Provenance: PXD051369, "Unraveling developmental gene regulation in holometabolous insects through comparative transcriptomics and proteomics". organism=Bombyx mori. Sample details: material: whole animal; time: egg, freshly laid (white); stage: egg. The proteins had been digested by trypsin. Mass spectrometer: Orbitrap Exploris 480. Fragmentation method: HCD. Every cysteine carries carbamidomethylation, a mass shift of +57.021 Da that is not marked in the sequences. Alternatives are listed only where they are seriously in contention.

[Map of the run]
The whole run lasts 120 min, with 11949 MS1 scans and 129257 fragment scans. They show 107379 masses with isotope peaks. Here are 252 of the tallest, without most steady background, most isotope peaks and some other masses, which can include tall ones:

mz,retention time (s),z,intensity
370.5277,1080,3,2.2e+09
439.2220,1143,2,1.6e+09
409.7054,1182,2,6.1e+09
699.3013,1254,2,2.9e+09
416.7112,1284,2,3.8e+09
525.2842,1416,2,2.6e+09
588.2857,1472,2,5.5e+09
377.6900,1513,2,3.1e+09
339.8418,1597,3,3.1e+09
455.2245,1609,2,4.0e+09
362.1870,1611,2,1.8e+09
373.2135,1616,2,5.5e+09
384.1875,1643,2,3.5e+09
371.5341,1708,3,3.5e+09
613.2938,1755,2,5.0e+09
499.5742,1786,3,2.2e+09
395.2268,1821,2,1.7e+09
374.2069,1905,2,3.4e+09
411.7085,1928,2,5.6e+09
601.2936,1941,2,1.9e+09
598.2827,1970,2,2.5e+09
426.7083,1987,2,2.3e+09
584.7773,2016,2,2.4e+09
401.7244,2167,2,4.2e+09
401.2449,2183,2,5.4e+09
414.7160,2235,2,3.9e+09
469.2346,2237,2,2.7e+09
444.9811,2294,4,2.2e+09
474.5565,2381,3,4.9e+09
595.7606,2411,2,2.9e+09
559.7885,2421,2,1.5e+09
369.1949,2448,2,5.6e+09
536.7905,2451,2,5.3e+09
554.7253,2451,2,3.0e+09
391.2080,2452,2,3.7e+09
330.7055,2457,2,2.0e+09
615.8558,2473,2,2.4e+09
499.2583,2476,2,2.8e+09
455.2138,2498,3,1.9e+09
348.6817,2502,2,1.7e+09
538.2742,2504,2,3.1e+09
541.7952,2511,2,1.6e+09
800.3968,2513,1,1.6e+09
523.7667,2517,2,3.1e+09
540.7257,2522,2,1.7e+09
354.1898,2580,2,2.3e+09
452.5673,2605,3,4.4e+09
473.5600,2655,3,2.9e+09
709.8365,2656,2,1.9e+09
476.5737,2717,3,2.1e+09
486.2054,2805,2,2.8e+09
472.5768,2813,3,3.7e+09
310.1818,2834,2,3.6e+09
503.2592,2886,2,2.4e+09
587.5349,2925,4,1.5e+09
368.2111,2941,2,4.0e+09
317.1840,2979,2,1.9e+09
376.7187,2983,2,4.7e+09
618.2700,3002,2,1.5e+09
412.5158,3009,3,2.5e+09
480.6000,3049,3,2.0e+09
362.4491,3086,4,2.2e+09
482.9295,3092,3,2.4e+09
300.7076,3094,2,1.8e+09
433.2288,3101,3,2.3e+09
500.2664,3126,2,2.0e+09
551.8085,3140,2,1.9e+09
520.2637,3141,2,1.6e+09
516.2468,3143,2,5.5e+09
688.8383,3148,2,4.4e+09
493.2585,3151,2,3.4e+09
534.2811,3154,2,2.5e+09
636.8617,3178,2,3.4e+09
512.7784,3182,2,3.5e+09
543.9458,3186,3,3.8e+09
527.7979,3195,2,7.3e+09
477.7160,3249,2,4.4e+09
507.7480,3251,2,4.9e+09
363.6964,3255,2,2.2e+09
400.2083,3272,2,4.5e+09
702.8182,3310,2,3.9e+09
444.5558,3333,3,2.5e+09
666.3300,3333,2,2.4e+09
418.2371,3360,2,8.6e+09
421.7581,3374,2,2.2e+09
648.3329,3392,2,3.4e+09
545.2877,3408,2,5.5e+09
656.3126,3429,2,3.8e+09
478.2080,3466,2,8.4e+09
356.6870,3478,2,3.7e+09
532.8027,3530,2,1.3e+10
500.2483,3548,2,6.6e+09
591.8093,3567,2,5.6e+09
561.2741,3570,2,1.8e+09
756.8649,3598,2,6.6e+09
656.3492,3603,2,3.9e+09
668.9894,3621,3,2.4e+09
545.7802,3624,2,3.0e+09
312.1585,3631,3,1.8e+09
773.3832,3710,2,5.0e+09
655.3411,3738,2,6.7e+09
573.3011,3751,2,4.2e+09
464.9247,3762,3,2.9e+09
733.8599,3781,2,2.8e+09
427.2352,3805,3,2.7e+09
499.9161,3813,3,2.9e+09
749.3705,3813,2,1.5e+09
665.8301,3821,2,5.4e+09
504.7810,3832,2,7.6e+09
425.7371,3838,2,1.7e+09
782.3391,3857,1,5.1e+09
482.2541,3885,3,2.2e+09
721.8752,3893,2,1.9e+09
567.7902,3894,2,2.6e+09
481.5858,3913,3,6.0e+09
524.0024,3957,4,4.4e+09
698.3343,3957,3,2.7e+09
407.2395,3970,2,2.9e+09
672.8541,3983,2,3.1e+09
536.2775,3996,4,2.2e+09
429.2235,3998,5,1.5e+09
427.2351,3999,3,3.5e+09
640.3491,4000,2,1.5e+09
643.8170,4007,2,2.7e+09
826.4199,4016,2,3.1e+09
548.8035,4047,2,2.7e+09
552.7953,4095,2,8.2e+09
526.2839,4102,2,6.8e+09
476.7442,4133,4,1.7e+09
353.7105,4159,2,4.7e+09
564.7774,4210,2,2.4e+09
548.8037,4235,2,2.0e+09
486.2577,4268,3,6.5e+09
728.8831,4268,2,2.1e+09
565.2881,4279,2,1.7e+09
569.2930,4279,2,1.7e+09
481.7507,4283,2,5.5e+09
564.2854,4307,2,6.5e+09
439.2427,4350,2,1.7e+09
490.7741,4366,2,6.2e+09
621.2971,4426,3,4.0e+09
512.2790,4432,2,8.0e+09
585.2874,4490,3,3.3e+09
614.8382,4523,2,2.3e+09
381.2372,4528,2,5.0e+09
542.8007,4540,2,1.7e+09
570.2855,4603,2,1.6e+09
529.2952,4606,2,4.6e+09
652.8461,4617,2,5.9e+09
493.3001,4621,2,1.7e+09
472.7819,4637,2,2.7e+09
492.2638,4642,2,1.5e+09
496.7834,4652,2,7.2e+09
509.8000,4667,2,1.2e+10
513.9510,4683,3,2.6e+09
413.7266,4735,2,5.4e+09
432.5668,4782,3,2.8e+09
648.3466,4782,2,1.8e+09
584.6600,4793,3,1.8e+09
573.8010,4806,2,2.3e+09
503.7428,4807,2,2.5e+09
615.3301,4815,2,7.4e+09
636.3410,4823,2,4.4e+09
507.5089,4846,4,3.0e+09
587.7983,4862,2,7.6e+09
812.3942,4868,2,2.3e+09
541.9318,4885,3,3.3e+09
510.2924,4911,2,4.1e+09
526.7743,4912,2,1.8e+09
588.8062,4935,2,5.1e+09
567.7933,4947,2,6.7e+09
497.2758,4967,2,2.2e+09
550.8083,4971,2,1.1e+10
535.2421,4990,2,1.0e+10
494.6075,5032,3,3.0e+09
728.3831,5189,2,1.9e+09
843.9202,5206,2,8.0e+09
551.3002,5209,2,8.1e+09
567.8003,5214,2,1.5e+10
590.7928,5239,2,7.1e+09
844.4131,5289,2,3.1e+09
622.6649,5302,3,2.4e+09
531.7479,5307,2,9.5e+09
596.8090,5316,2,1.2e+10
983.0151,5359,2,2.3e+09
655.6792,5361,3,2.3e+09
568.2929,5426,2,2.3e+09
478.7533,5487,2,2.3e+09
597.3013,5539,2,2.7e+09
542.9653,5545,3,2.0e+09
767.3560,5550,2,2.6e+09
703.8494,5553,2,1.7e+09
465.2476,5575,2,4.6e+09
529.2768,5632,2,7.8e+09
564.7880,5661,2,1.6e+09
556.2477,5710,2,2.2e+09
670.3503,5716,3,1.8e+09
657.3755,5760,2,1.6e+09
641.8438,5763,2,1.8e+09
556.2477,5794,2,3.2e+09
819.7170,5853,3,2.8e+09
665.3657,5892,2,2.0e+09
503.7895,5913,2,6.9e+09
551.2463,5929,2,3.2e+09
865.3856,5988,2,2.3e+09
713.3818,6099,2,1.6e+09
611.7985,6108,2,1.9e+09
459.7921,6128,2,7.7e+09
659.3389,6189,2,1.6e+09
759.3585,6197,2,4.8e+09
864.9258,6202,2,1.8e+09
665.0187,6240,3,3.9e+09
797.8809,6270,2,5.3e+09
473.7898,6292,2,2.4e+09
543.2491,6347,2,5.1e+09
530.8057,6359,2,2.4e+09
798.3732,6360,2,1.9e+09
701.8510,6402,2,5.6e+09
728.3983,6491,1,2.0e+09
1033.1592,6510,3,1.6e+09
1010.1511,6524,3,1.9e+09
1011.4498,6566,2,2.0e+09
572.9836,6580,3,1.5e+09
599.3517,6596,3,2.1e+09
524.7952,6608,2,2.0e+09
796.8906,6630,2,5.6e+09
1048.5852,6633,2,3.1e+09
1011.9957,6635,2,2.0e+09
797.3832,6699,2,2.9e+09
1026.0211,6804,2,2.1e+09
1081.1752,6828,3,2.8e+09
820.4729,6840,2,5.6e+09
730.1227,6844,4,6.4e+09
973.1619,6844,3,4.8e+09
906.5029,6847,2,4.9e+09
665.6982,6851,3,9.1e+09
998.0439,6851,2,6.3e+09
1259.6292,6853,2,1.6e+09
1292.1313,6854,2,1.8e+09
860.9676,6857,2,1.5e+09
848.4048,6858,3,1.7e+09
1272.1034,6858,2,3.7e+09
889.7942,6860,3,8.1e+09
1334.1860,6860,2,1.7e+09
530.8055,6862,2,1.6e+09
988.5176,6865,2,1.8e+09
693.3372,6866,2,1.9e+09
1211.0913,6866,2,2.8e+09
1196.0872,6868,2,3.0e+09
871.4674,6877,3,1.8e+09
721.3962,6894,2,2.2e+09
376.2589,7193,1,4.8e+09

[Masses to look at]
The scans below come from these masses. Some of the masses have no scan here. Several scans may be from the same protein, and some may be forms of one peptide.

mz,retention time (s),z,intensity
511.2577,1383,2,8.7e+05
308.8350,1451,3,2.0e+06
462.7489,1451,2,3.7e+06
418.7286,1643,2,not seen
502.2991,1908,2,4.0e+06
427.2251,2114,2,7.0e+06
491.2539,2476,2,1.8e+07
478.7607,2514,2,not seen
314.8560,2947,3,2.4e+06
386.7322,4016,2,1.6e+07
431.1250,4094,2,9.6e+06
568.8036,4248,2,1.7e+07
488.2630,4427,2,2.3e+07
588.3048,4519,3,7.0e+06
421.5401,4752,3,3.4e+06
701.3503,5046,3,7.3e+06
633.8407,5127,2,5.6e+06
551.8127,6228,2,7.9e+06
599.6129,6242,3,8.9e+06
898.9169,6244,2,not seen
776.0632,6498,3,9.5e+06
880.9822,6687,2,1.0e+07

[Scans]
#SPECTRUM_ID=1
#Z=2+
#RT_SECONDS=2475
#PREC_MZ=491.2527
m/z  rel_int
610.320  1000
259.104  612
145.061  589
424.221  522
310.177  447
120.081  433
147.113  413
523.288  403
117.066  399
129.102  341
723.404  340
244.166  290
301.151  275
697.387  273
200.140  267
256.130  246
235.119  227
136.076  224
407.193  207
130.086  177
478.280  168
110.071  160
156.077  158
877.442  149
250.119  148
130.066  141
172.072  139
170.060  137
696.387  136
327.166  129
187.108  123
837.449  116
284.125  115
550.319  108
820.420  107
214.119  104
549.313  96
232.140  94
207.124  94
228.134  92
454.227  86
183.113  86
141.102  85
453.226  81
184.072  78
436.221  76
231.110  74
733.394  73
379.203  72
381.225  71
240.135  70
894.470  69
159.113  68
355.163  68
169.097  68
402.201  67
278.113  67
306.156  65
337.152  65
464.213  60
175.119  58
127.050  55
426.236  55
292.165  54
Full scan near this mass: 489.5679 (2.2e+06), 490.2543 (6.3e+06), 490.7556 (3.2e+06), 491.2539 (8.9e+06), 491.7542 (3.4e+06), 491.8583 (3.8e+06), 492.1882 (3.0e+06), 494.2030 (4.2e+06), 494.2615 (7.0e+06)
Ion assignments: 147.113 y1 +K | 310.177 y2 +Y | 424.221 y3 +N | 523.288 y4 +V | 610.320 y5 +S | 723.404 y6 +L | 837.449 y7 +N | 894.470 y8 +G | 145.061 b2 +SG | 259.104 b3 +N | 129.102 y1-H2O | 130.086 y1-NH3 | 292.165 y2-H2O | 407.193 y3-NH3 | 820.420 y7-NH3 | 877.442 y8-NH3 | 127.050 b2-H2O | 355.163 b4-NH3 | 117.066 a2 | 231.110 a3 | 159.113 SV-CO internal | 169.097 SV-H2O internal | 172.072 GN internal | 187.108 SV internal | 200.140 NL-CO internal | 214.119 VN internal | 228.134 NL internal | 250.119 NY-CO internal | 278.113 NY internal | 301.151 SVN internal | 464.213 SVNY internal | 136.076 imm. Y
Best hit: SGNLSVNYK [0.99]

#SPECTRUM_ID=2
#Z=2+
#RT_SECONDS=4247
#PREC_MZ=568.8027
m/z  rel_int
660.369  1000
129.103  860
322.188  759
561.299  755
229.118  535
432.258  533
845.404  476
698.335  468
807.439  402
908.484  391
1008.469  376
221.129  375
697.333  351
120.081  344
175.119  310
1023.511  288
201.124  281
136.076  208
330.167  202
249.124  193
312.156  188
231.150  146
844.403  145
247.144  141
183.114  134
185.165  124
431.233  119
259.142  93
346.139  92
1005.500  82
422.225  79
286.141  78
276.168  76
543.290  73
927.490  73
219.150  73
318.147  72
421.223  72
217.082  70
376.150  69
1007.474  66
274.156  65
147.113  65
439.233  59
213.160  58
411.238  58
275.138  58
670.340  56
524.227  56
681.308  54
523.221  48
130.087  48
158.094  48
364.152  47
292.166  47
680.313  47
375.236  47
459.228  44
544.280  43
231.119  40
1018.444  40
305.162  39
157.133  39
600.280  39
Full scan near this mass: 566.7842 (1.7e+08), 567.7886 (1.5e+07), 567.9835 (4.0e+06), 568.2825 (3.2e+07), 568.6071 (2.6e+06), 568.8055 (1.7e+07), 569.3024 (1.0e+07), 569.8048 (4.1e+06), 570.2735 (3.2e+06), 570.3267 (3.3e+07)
Ion assignments: 175.119 y1 +R | 276.168 y2 +T | 375.236 y3 +V | 432.258 y4 +G | 561.299 y5 +E | 660.369 y6 +V | 807.439 y7 +F | 908.484 y8 +T | 1023.511 y9 +D | 229.118 b2 +LD | 330.167 b3 +T | 158.094 y1-NH3 | 259.142 y2-NH3 | 543.290 y5-H2O | 1005.500 y9-H2O | 312.156 b3-H2O | 459.228 b4-H2O | 201.124 a2 | 217.082 DT internal | 219.150 FV-CO internal | 221.129 TF-CO internal | 247.144 FV internal | 249.124 TF internal | 286.141 VEG internal | 346.139 DTF-H2O internal | 364.152 DTF internal | 120.081 imm. F
Best hit: LDTFVEGVTR [0.99]

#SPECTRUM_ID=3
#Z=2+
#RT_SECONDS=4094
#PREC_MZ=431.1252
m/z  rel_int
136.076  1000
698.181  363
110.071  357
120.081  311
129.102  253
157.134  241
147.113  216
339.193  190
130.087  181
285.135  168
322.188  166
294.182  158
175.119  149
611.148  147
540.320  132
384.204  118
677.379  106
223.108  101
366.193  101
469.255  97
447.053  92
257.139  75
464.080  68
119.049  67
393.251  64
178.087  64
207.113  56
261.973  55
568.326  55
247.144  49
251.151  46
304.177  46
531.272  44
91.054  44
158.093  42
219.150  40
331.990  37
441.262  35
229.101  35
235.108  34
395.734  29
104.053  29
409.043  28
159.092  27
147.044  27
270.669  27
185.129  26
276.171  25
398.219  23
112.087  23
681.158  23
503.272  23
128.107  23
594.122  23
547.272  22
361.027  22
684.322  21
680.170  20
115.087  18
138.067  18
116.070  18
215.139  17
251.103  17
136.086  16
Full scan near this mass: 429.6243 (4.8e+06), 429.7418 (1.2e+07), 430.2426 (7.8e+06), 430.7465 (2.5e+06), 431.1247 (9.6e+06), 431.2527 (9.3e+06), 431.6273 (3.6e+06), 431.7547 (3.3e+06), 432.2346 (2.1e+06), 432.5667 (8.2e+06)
Ion assignments: nothing assigned
Best hit: no reliable match

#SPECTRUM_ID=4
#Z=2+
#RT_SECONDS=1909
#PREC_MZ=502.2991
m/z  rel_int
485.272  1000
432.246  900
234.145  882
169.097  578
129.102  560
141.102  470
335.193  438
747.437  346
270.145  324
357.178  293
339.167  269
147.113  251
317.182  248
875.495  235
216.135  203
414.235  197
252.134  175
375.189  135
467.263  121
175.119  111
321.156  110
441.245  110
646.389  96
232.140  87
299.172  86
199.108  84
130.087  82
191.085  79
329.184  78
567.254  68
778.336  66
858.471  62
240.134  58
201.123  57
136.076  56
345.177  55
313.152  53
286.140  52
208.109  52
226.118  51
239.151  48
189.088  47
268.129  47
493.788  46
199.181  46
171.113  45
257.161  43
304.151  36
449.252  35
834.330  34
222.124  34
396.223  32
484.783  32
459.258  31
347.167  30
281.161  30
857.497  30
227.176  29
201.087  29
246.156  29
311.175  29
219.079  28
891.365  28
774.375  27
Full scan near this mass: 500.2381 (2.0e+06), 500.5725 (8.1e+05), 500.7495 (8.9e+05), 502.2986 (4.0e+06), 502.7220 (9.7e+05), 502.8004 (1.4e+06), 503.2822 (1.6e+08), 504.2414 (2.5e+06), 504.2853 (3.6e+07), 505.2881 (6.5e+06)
Ion assignments: 175.119 y1 +R | 646.389 y6 | 747.437 y7 +T | 875.495 y8 +Q | 257.161 b2 +KQ | 858.471 y8-NH3 | 239.151 b2-H2O | 240.134 b2-NH3 | 299.172 b6-H2O++ | 493.788 prec-NH3++
Best hit: KQTGSLLTR [0.90]

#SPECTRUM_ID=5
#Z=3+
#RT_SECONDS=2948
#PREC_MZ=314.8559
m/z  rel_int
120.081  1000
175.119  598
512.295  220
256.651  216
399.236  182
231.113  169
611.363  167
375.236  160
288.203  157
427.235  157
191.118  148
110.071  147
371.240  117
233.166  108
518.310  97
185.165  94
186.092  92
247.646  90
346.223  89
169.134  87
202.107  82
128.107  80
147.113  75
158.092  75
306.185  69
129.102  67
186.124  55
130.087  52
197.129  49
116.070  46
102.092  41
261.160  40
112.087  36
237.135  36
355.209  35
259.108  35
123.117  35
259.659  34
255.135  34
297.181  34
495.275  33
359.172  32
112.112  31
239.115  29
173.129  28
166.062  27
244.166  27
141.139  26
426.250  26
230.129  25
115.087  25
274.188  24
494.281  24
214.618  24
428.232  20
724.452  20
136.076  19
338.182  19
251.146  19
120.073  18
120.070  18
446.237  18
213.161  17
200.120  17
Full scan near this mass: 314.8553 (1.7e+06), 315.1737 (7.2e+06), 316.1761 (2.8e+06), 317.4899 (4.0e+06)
Ion assignments: 175.119 y1 +R | 274.188 y2 +V | 375.236 y3 +T | 512.295 y4 +H | 256.651 y4++ | 611.363 y5 +V | 306.185 y5++ | 724.452 y6 +I | 158.092 y1-NH3 | 494.281 y4-H2O | 247.646 y4-H2O++ | 297.181 y5-H2O++ | 191.118 a2 | 185.165 IV-CO internal | 213.161 IV internal | 233.166 FI-CO internal | 237.135 VH internal | 239.115 HT internal | 261.160 FI internal | 338.182 VHT internal | 110.071 imm. H | 112.087 imm. R-NH3 | 120.081 imm. F
Best hit: AFIVHTVR [0.99]

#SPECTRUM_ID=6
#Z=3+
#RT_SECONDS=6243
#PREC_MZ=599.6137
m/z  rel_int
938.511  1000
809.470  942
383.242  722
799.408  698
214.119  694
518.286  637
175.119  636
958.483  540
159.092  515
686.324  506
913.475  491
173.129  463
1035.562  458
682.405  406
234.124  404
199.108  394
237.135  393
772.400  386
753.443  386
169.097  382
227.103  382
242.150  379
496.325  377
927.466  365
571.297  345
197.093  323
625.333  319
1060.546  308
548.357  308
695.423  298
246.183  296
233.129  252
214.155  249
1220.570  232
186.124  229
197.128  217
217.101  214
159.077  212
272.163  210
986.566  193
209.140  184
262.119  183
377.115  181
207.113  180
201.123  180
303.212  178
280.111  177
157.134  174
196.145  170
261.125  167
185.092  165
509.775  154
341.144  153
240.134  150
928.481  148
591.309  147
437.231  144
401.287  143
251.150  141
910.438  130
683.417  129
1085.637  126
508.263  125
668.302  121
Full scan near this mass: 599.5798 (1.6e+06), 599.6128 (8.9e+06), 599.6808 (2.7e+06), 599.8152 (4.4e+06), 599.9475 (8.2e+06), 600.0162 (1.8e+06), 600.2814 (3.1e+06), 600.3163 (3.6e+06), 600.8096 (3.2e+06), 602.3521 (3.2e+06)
Ion assignments: 246.183 y2 +VK | 383.242 y3 +H | 496.325 y4 +I | 682.405 y5 +W | 753.443 y6 +A | 913.475 y7 +C | 1060.546 y8 +F | 1220.570 y9 +C | 214.119 b2 +VN | 197.093 b2-NH3 | 186.124 a2 | 377.115 SEC internal | 437.231 WIH internal | 159.092 imm. W
Best hit: VNFSECFCAWIHVK [0.99]
Another precursor seems to contribute: YPENFFLLR [z=2] - 175.119 y1 | 261.125 b2 | 401.287 y3 | 548.357 y4 | 695.423 y5 | 809.470 y6 | 938.511 y7 | 1035.562 y8

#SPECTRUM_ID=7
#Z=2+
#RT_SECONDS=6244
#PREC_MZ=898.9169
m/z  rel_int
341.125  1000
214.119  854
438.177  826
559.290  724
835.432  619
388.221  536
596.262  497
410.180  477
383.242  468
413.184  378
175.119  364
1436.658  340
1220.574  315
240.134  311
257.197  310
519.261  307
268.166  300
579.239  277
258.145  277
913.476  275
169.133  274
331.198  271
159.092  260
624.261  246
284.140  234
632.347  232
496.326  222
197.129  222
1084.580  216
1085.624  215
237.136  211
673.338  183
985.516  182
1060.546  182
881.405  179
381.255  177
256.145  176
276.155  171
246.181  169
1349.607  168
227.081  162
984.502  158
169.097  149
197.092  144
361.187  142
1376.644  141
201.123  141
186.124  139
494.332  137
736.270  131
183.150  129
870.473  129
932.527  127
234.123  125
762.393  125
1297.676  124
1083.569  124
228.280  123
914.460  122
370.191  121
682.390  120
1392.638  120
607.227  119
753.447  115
The same neutral mass as scan 6, in a different charge state and at about the same time. The peaks in common include that scan's b2, y2, y3, y4, y6, y7, y8 and y9.
Ion assignments: 246.181 y2 +VK | 383.242 y3 +H | 496.326 y4 +I | 753.447 y6 +AW | 913.476 y7 +C | 1060.546 y8 +F | 1220.574 y9 +C | 1349.607 y10 +E | 1436.658 y11 +S | 214.119 b2 +VN | 361.187 b3 +F | 197.092 b2-NH3 | 186.124 a2 | 159.092 imm. W
Best hit: VNFSECFCAWIHVK [0.99]

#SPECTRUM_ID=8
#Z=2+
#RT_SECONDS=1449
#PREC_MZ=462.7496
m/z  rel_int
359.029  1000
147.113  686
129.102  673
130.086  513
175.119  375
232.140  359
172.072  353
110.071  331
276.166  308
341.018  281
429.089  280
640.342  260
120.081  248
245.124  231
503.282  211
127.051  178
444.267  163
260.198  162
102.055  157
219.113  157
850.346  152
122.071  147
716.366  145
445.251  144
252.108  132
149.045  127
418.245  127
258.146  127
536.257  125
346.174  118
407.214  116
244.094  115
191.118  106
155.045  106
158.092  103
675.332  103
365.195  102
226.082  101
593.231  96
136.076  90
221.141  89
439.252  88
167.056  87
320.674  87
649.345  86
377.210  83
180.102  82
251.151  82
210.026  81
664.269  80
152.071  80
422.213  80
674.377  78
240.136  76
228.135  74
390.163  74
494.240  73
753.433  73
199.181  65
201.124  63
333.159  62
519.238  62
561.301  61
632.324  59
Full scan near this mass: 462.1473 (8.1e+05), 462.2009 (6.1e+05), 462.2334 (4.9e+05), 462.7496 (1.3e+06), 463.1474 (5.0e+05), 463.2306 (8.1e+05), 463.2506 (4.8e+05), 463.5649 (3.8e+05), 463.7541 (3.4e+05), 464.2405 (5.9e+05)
Ion assignments: 147.113 y1 +K | 503.282 y4 +NLE | 640.342 y5 +H | 320.674 y5++ | 172.072 b2 +GN | 422.213 b4 +LH | 536.257 b5 +N | 649.345 b6 +L | 129.102 y1-H2O | 130.086 y1-NH3 | 258.146 y2-H2O | 155.045 b2-NH3 | 365.195 NLH internal | 102.055 imm. E | 110.071 imm. H
Best hit: GNLHNLEK [0.99]

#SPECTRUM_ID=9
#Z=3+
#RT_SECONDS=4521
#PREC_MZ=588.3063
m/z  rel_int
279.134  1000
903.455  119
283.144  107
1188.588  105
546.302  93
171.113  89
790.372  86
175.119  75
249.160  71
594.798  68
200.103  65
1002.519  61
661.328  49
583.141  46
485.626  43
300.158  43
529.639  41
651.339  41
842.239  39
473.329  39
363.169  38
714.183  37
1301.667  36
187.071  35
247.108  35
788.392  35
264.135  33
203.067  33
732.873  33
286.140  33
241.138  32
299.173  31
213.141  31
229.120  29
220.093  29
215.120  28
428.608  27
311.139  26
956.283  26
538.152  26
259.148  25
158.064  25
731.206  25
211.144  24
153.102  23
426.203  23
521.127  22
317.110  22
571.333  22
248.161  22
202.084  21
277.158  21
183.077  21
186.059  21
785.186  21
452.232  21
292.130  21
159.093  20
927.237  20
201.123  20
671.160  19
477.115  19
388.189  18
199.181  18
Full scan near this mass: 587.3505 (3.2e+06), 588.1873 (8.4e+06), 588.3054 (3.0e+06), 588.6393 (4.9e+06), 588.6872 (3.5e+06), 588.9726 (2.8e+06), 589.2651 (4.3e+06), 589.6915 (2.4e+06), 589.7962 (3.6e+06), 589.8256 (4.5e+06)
Ion assignments: 546.302 y4 | 661.328 y5 +D | 790.372 y6 +E | 903.455 y7 +L | 452.232 y7++ | 1002.519 y8 +V | 1188.588 y10 +GE | 594.798 y10++ | 1301.667 y11 +L | 651.339 y11++ | 732.873 y12++ +Y | 171.113 b2 +VA | 299.173 b3 +Q | 788.392 y13-NH3++ | 153.102 b2-H2O | 286.140 GEV internal | 300.158 LGE internal | 363.169 AQY internal
Best hit: VAQYLGEVLEDQRDK [0.99]

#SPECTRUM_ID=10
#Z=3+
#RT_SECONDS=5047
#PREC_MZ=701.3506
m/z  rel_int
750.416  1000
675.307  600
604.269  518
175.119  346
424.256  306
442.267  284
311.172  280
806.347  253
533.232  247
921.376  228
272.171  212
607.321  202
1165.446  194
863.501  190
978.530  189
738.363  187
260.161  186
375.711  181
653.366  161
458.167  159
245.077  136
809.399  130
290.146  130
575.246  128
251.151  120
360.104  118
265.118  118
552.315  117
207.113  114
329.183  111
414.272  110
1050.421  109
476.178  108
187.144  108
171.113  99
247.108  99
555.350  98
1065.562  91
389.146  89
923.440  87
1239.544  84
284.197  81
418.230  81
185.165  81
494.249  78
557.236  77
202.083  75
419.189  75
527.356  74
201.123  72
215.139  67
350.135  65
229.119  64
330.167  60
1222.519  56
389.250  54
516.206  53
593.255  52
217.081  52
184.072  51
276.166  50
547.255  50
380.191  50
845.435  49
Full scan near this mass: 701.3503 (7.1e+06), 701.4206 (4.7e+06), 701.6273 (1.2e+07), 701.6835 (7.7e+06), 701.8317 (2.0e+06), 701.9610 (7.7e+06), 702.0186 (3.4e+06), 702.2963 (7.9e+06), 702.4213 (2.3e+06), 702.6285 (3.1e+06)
Ion assignments: 175.119 y1 +R | 276.166 y2 +T | 389.250 y3 +L | 552.315 y4 +Y | 653.366 y5 +T | 750.416 y6 +P | 375.711 y6++ | 863.501 y7 +L | 978.530 y8 +D | 1065.562 y9 +S | 251.151 b2 +LH | 380.191 b3 +E | 607.321 b5 +NL | 738.363 b6 +M | 809.399 b7 +A | 923.440 b8 +N | 1239.544 b11 +NSD | 1222.519 b11-NH3
Best hit: LHENLMANNSDLPTYLTR [0.99]
Another precursor seems to contribute: EYNSVMTLDEDMAANEDR [z=3] - 290.146 y2 | 419.189 y3 | 533.232 y4 | 593.255 b5 | 604.269 y5 | 675.307 y6 | 806.347 y7 | 921.376 y8 | 1050.421 y9 | 1165.446 y10

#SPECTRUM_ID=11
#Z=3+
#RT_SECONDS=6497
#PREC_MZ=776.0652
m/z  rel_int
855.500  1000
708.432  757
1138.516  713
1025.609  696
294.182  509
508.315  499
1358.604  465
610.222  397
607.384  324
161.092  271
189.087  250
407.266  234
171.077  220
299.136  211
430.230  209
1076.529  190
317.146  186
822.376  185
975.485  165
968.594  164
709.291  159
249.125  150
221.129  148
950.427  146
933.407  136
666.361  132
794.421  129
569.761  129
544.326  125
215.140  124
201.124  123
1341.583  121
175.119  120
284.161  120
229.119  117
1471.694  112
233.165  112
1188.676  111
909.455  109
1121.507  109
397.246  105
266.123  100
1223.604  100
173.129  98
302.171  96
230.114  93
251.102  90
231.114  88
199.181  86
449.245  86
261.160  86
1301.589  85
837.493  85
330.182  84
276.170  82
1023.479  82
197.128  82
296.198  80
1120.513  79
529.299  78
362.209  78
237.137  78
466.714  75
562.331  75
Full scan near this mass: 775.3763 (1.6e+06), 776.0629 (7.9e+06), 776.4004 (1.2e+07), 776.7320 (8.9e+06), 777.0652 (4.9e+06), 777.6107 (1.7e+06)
Ion assignments: 294.182 y2 +FK | 407.266 y3 +L | 508.315 y4 +T | 607.384 y5 +V | 708.432 y6 +T | 855.500 y7 +F | 968.594 y8 +L | 1025.609 y9 +G | 1188.676 y10 +Y | 189.087 b2 +ST | 317.146 b3 +Q | 430.230 b4 +L | 529.299 b5 +V | 666.361 b6 +H | 794.421 b7 +Q | 909.455 b8 +D | 1023.479 b9 +N | 1138.516 b10 +D | 569.761 b10++ | 1301.589 b11 +Y | 1358.604 b12 +G | 1471.694 b13 +L | 276.170 y2-H2O | 837.493 y7-H2O | 171.077 b2-H2O | 299.136 b3-H2O | 1120.513 b10-H2O | 1341.583 b12-NH3 | 161.092 a2 | 173.129 TV-CO internal | 197.128 TL-H2O internal | 201.124 TV internal | 215.140 TL internal | 221.129 FT-CO internal | 230.114 TQ internal | 231.114 FT-H2O internal | 233.165 LF-CO internal | 237.137 VH internal | 249.125 FT internal | 261.160 LF internal | 266.123 HQ internal | 284.161 TVT-H2O internal | 302.171 TVT internal | 362.209 LFT internal | 449.245 FTVT internal | 1121.507 b10-H2O isotope
Best hit: STQLVHQDNDYGLFTVTLFK [0.99]

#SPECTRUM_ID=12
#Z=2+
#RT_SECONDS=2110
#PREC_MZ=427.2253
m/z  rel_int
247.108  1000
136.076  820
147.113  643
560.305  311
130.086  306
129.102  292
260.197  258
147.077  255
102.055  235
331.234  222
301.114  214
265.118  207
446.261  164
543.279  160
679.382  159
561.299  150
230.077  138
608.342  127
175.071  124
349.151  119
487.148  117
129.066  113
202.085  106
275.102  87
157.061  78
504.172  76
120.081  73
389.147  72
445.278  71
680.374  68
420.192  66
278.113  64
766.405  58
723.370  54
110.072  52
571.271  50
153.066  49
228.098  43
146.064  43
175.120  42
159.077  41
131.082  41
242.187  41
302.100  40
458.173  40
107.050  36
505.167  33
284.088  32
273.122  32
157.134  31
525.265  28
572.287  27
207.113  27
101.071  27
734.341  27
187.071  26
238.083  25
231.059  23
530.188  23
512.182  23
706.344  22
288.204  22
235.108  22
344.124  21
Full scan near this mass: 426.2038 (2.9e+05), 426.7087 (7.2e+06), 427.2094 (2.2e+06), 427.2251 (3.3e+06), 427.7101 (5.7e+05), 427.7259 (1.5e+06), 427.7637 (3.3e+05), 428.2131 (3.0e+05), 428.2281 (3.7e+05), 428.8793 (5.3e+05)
Ion assignments: 147.113 y1 +K | 260.197 y2 +L | 331.234 y3 +A | 445.278 y4 +N | 608.342 y5 +Y | 679.382 y6 +A | 766.405 y7 +S | 175.071 b2 +SS | 129.102 y1-H2O | 130.086 y1-NH3 | 242.187 y2-H2O | 157.061 b2-H2O | 228.098 b3-H2O | 147.077 a2 | 349.151 AYN internal | 136.076 imm. Y
Best hit: SSAYNALK [0.99]

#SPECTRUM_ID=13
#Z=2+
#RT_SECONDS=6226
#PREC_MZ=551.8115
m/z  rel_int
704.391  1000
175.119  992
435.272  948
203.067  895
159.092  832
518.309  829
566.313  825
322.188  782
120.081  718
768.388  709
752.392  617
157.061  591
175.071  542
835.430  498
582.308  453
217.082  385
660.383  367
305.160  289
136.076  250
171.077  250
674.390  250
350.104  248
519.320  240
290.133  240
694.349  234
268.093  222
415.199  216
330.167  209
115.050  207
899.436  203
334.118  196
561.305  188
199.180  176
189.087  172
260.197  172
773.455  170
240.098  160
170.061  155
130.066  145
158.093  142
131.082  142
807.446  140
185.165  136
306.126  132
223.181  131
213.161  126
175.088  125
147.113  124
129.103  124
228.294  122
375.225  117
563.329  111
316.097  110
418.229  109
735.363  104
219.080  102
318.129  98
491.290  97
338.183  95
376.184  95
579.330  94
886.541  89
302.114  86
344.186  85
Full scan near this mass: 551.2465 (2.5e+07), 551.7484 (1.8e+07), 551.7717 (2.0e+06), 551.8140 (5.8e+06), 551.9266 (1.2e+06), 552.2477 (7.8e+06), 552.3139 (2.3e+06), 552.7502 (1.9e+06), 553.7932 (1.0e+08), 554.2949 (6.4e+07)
Ion assignments: 147.113 y1 +K | 260.197 y2 +L | 375.225 y3 +D | 561.305 y4 +W | 674.390 y5 +I | 773.455 y6 +V | 886.541 y7 +L | 217.082 b2 +TD | 330.167 b3 +L | 129.103 y1-H2O | 189.087 a2 | 159.092 imm. W
Best hit: TDLVIWDLK [0.90]
Another precursor seems to contribute: SDM(+15.99)WMIFR [z=2] - 175.119 y1 | 203.067 b2 | 322.188 y2 | 350.104 b3 | 435.272 y3 | 566.313 y4 | 752.392 y5

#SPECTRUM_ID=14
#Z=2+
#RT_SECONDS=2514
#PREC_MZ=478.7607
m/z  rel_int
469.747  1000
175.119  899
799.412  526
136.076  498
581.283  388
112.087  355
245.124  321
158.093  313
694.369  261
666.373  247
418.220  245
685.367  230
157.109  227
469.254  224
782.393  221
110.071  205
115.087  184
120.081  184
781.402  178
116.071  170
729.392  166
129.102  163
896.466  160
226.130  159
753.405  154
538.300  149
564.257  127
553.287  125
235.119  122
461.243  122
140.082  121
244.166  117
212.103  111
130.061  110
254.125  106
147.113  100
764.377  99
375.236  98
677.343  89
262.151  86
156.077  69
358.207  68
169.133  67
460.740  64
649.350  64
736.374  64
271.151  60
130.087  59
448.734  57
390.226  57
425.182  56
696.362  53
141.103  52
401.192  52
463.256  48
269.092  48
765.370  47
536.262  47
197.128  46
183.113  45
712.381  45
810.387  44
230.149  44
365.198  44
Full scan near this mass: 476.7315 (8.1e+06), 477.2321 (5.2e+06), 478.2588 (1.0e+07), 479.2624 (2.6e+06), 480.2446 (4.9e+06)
Ion assignments: 175.119 y1 +R | 729.392 y6 | 365.198 y6++ | 782.393 b7 | 157.109 y1-H2O | 158.093 y1-NH3 | 765.370 b7-NH3 | 469.747 prec-H2O++ | 112.087 imm. R-NH3
Best hit: INPNTLER [0.35] or none of these [0.65]

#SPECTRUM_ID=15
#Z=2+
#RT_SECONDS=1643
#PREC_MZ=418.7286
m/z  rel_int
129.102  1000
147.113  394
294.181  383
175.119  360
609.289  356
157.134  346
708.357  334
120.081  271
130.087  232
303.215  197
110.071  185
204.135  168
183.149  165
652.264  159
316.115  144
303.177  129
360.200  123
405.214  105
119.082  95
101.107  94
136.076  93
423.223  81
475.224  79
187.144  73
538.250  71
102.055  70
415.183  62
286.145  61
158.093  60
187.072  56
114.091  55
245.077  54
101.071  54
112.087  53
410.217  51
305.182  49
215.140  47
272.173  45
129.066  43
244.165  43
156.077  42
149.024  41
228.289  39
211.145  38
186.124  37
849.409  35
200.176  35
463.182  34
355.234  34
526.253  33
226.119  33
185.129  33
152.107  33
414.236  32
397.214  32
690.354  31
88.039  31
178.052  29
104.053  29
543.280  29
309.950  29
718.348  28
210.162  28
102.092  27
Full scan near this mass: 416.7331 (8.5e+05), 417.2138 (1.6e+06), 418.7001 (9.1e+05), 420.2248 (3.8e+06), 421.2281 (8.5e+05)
Ion assignments: 147.113 y1 +K | 294.181 y2 +F | 423.223 y3 +E | 538.250 y4 +D | 609.289 y5 +A | 708.357 y6 +V | 414.236 b4 | 543.280 b5 +E | 129.102 y1-H2O | 130.087 y1-NH3 | 405.214 y3-H2O | 210.162 b2-H2O | 211.145 b2-NH3 | 526.253 b5-NH3 | 101.107 a1 | 200.176 a2 | 410.217 prec-NH3++ | 316.115 ADE internal | 415.183 VADE internal | 463.182 ADEF internal | 88.039 imm. D | 102.055 imm. E | 120.081 imm. F
Best hit: KVADEFK [0.99]

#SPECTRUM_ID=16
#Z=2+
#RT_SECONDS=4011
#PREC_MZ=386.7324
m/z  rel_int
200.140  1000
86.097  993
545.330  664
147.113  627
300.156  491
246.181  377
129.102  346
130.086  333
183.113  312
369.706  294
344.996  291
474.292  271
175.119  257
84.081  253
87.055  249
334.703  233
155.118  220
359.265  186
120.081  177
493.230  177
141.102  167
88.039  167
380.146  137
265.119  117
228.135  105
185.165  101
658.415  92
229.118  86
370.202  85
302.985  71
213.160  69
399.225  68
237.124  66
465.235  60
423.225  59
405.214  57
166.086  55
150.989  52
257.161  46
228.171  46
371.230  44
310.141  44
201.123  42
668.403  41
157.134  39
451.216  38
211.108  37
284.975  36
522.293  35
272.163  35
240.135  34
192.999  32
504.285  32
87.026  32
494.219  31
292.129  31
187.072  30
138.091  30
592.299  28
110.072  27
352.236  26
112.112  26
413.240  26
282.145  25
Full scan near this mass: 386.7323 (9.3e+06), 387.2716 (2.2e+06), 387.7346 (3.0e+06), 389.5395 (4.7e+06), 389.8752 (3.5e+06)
Ion assignments: 147.113 y1 +K | 246.181 y2 +V | 359.265 y3 +L | 474.292 y4 +D | 545.330 y5 +A | 658.415 y6 +L | 228.135 b2 +NL | 129.102 y1-H2O | 130.086 y1-NH3 | 228.171 y2-H2O | 211.108 b2-NH3 | 282.145 b3-NH3 | 87.055 a1 | 200.140 a2 | 185.165 LV-CO internal | 187.072 AD internal | 201.123 DL-CO internal | 213.160 LV internal | 229.118 DL internal | 300.156 LAD internal | 399.225 ADLV internal | 413.240 LADL internal | 84.081 imm. K-NH3 | 86.097 imm. L/I | 88.039 imm. D
Best hit: NLADLVK [0.99]

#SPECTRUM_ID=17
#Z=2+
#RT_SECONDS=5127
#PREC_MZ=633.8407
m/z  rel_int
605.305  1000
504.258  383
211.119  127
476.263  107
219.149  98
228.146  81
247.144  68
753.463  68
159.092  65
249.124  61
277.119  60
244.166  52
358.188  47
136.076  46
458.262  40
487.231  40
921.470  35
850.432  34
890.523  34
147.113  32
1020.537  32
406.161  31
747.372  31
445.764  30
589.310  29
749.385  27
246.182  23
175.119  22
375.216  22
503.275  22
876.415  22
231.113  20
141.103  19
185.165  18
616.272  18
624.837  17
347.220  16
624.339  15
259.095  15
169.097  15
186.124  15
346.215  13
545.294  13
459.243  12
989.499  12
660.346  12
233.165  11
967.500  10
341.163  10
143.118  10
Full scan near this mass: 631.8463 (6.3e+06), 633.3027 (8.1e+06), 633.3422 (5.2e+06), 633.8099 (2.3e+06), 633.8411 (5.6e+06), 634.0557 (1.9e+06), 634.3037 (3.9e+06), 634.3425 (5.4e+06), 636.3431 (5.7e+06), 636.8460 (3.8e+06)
Ion assignments: 147.113 y1 +K | 246.182 y2 +V | 458.262 y4 +PD | 545.294 y5 +S | 749.385 y7 +GF | 850.432 y8 +T | 921.470 y9 +A | 1020.537 y10 +V | 247.144 b2 +FV | 346.215 b3 +V | 219.149 a2 | 624.837 prec-H2O++
Best hit: FVVATGFSPDVK [0.90]

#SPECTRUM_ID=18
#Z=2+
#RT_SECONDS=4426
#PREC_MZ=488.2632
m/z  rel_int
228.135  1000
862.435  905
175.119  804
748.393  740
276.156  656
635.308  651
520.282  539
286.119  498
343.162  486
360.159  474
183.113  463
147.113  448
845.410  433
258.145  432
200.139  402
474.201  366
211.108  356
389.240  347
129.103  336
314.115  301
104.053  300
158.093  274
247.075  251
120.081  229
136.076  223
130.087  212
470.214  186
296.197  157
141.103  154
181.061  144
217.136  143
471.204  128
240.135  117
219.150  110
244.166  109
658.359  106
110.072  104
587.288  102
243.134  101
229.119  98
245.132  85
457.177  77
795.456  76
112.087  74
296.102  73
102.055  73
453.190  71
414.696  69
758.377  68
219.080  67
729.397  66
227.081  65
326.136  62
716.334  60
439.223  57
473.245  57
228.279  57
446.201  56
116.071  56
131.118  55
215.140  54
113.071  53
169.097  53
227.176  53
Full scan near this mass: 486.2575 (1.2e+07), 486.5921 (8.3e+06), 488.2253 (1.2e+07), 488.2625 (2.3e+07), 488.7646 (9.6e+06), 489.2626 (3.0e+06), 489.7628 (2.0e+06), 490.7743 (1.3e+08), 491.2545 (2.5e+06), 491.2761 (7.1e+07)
Ion assignments: 147.113 y1 +K | 276.156 y2 +E | 389.240 y3 +I | 520.282 y4 +M | 635.308 y5 +D | 748.393 y6 +I | 862.435 y7 +N | 228.135 b2 +IN | 587.288 b5 +IDM | 129.103 y1-H2O | 130.087 y1-NH3 | 258.145 y2-H2O | 845.410 y7-NH3 | 211.108 b2-NH3 | 439.223 b4-NH3 | 200.139 a2 | 215.140 IE-CO internal | 217.136 MI-CO internal | 219.080 DM-CO internal | 229.119 ID internal | 243.134 IE internal | 245.132 MI internal | 247.075 DM internal | 343.162 NID internal | 360.159 IDM internal | 473.245 IDMI internal | 474.201 NIDM internal | 102.055 imm. E | 104.053 imm. M
Best hit: INIDMIEK [0.99]

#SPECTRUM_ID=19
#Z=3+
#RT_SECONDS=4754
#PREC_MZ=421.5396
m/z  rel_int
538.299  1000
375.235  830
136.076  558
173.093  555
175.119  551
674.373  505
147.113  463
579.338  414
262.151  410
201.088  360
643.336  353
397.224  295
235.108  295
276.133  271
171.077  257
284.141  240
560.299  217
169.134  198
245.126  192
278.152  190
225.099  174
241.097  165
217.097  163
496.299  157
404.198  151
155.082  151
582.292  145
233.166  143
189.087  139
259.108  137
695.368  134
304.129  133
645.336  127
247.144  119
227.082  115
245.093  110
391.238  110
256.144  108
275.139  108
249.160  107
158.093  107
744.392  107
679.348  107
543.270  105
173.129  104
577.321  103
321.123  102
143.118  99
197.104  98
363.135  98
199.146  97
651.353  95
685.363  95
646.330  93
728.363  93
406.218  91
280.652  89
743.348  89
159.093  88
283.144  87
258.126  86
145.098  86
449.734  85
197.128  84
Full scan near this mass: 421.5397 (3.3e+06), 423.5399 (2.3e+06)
Ion assignments: 147.113 y1 +K | 278.152 y2 +M | 391.238 y3 +L | 577.321 y4 +W | 674.373 y5 +P | 406.218 y6++ +H | 449.734 y7++ +S | 280.652 y4-NH3++ | 189.087 a2 | 159.093 imm. W
Best hit: TDFSHPWLMK isolated at M+1 [0.99]

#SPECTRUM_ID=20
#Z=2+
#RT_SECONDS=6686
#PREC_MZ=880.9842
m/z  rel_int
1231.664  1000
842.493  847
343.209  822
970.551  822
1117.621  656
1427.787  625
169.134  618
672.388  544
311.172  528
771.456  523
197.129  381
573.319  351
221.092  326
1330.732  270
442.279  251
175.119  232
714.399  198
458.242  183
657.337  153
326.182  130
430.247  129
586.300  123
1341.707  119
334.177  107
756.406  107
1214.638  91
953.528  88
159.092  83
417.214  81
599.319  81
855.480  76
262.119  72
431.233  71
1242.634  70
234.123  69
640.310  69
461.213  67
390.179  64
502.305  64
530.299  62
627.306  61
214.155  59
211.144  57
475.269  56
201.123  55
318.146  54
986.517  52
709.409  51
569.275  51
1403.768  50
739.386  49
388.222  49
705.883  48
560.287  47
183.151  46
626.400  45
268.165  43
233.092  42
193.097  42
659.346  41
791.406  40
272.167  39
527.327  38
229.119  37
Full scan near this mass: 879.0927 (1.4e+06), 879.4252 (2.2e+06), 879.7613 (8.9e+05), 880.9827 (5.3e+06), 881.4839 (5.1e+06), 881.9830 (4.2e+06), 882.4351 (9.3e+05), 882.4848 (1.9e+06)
Ion assignments: 175.119 y1 +R | 343.209 y3 +PA | 442.279 y4 +V | 573.319 y5 +M | 672.388 y6 +V | 771.456 y7 +V | 842.493 y8 +A | 970.551 y9 +Q | 1117.621 y10 +F | 1231.664 y11 +N | 1330.732 y12 +V | 1427.787 y13 +P | 714.399 y13++ | 221.092 b2 +YG | 334.177 b3 +L | 431.233 b4 +P | 530.299 b5 +V | 791.406 b7 +NF | 326.182 y3-NH3 | 953.528 y9-NH3 | 1214.638 y11-NH3 | 705.883 y13-NH3++ | 193.097 a2 | 502.305 a5 | 169.134 PV-CO internal | 183.151 LP-CO internal | 197.129 PV internal | 211.144 LP internal | 234.123 NF-CO internal | 262.119 NF internal | 268.165 GLP internal | 311.172 PVN internal | 390.179 NFQ internal | 458.242 PVNF internal | 461.213 NFQA internal | 586.300 PVNFQ internal | 657.337 PVNFQA internal
Best hit: YGLPVNFQAVVMVPAR [0.99]

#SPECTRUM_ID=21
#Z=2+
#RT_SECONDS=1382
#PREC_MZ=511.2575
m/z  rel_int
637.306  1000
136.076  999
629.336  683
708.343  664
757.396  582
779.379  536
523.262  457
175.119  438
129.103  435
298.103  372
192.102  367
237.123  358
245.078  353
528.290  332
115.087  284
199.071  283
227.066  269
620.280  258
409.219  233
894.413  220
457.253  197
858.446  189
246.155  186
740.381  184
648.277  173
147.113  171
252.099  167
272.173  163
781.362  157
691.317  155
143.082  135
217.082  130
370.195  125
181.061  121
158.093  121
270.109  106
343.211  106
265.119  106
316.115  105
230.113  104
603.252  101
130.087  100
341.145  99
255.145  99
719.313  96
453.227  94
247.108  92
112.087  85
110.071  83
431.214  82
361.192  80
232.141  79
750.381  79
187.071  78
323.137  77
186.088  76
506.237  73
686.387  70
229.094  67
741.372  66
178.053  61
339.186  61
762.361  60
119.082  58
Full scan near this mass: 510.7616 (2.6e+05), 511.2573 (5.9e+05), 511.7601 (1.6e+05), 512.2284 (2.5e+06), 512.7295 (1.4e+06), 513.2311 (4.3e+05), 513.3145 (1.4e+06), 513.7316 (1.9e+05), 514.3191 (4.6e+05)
Ion assignments: 175.119 y1 +R | 272.173 y2 +P | 343.211 y3 +A | 457.253 y4 +N | 528.290 y5 +A | 629.336 y6 +T | 757.396 y7 +Q | 858.446 y8 +T | 265.119 b2 +YT | 158.093 y1-NH3 | 255.145 y2-NH3 | 370.195 y7-H2O++ | 247.108 b2-H2O | 237.123 a2 | 112.087 imm. R-NH3 | 136.076 imm. Y
Best hit: YTQTANAPR [0.99]
Another precursor seems to contribute: EDAANNYAR [z=2] - 245.078 b2 | 246.155 y2 | 316.115 b3 | 409.219 y3 | 523.262 y4 | 637.306 y5 | 708.343 y6 | 779.379 y7 | 894.413 y8

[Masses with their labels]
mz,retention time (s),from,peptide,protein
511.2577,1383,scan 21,YTQTANAPR,Transducin beta-like protein 2 (A0A8R1WKS8)
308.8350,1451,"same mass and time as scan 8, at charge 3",GNLHNLEK,V-type proton ATPase subunit C (Q2F673)
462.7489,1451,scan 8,GNLHNLEK,V-type proton ATPase subunit C (Q2F673)
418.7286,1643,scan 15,KVADEFK,V-type proton ATPase subunit C (Q2F673)
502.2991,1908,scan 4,KQTGSLLTR,V-type proton ATPase subunit C (Q2F673)
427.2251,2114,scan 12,SSAYNALK,V-type proton ATPase subunit C (Q2F673)
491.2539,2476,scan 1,SGNLSVNYK,V-type proton ATPase subunit C (Q2F673)
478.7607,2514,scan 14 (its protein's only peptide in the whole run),INPNTLER (only a guess),"Nuclear cap-binding protein subunit 2 (Q1HE01), if the peptide is right (rests on one peptide)"
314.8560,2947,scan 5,AFIVHTVR,Transducin beta-like protein 2 (A0A8R1WKS8)
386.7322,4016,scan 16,NLADLVK,V-type proton ATPase subunit C (Q2F673)
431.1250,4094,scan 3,unassigned,-
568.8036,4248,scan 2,LDTFVEGVTR,V-type proton ATPase subunit C (Q2F673)
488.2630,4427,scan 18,INIDMIEK,V-type proton ATPase subunit C (Q2F673)
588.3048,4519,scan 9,VAQYLGEVLEDQRDK,V-type proton ATPase subunit C (Q2F673)
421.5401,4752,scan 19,TDFSHPWLMK isolated at M+1,Transducin beta-like protein 2 (A0A8R1WKS8)
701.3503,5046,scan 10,LHENLMANNSDLPTYLTR,V-type proton ATPase subunit C (Q2F673)
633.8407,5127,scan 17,FVVATGFSPDVK,Transducin beta-like protein 2 (A0A8R1WKS8)
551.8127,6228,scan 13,TDLVIWDLK,Transducin beta-like protein 2 (A0A8R1WKS8)
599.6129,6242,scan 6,VNFSECFCAWIHVK,V-type proton ATPase subunit C (Q2F673)
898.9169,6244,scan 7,VNFSECFCAWIHVK,V-type proton ATPase subunit C (Q2F673)
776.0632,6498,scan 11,STQLVHQDNDYGLFTVTLFK,V-type proton ATPase subunit C (Q2F673)
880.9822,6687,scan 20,YGLPVNFQAVVMVPAR,V-type proton ATPase subunit C (Q2F673)

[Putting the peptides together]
- Scans 1, 2, 4, 6, 7, 8, 9, 10, 11, 12, 15, 16, 18 and 20: 13 peptides of V-type proton ATPase subunit C (692828, Q2F673). These scans cover residues 28-36, 60-69, 71-103, 139-170, 211-237, 284-297, 309-324 and 376-383 of its 386 residues.
- Scans 5, 13, 17, 19 and 21: 5 peptides of Transducin beta-like protein 2 (A0A8R1WKS8). These scans cover residues 81-90, 156-163, 216-224, 249-260 and 332-340 of its 448 residues.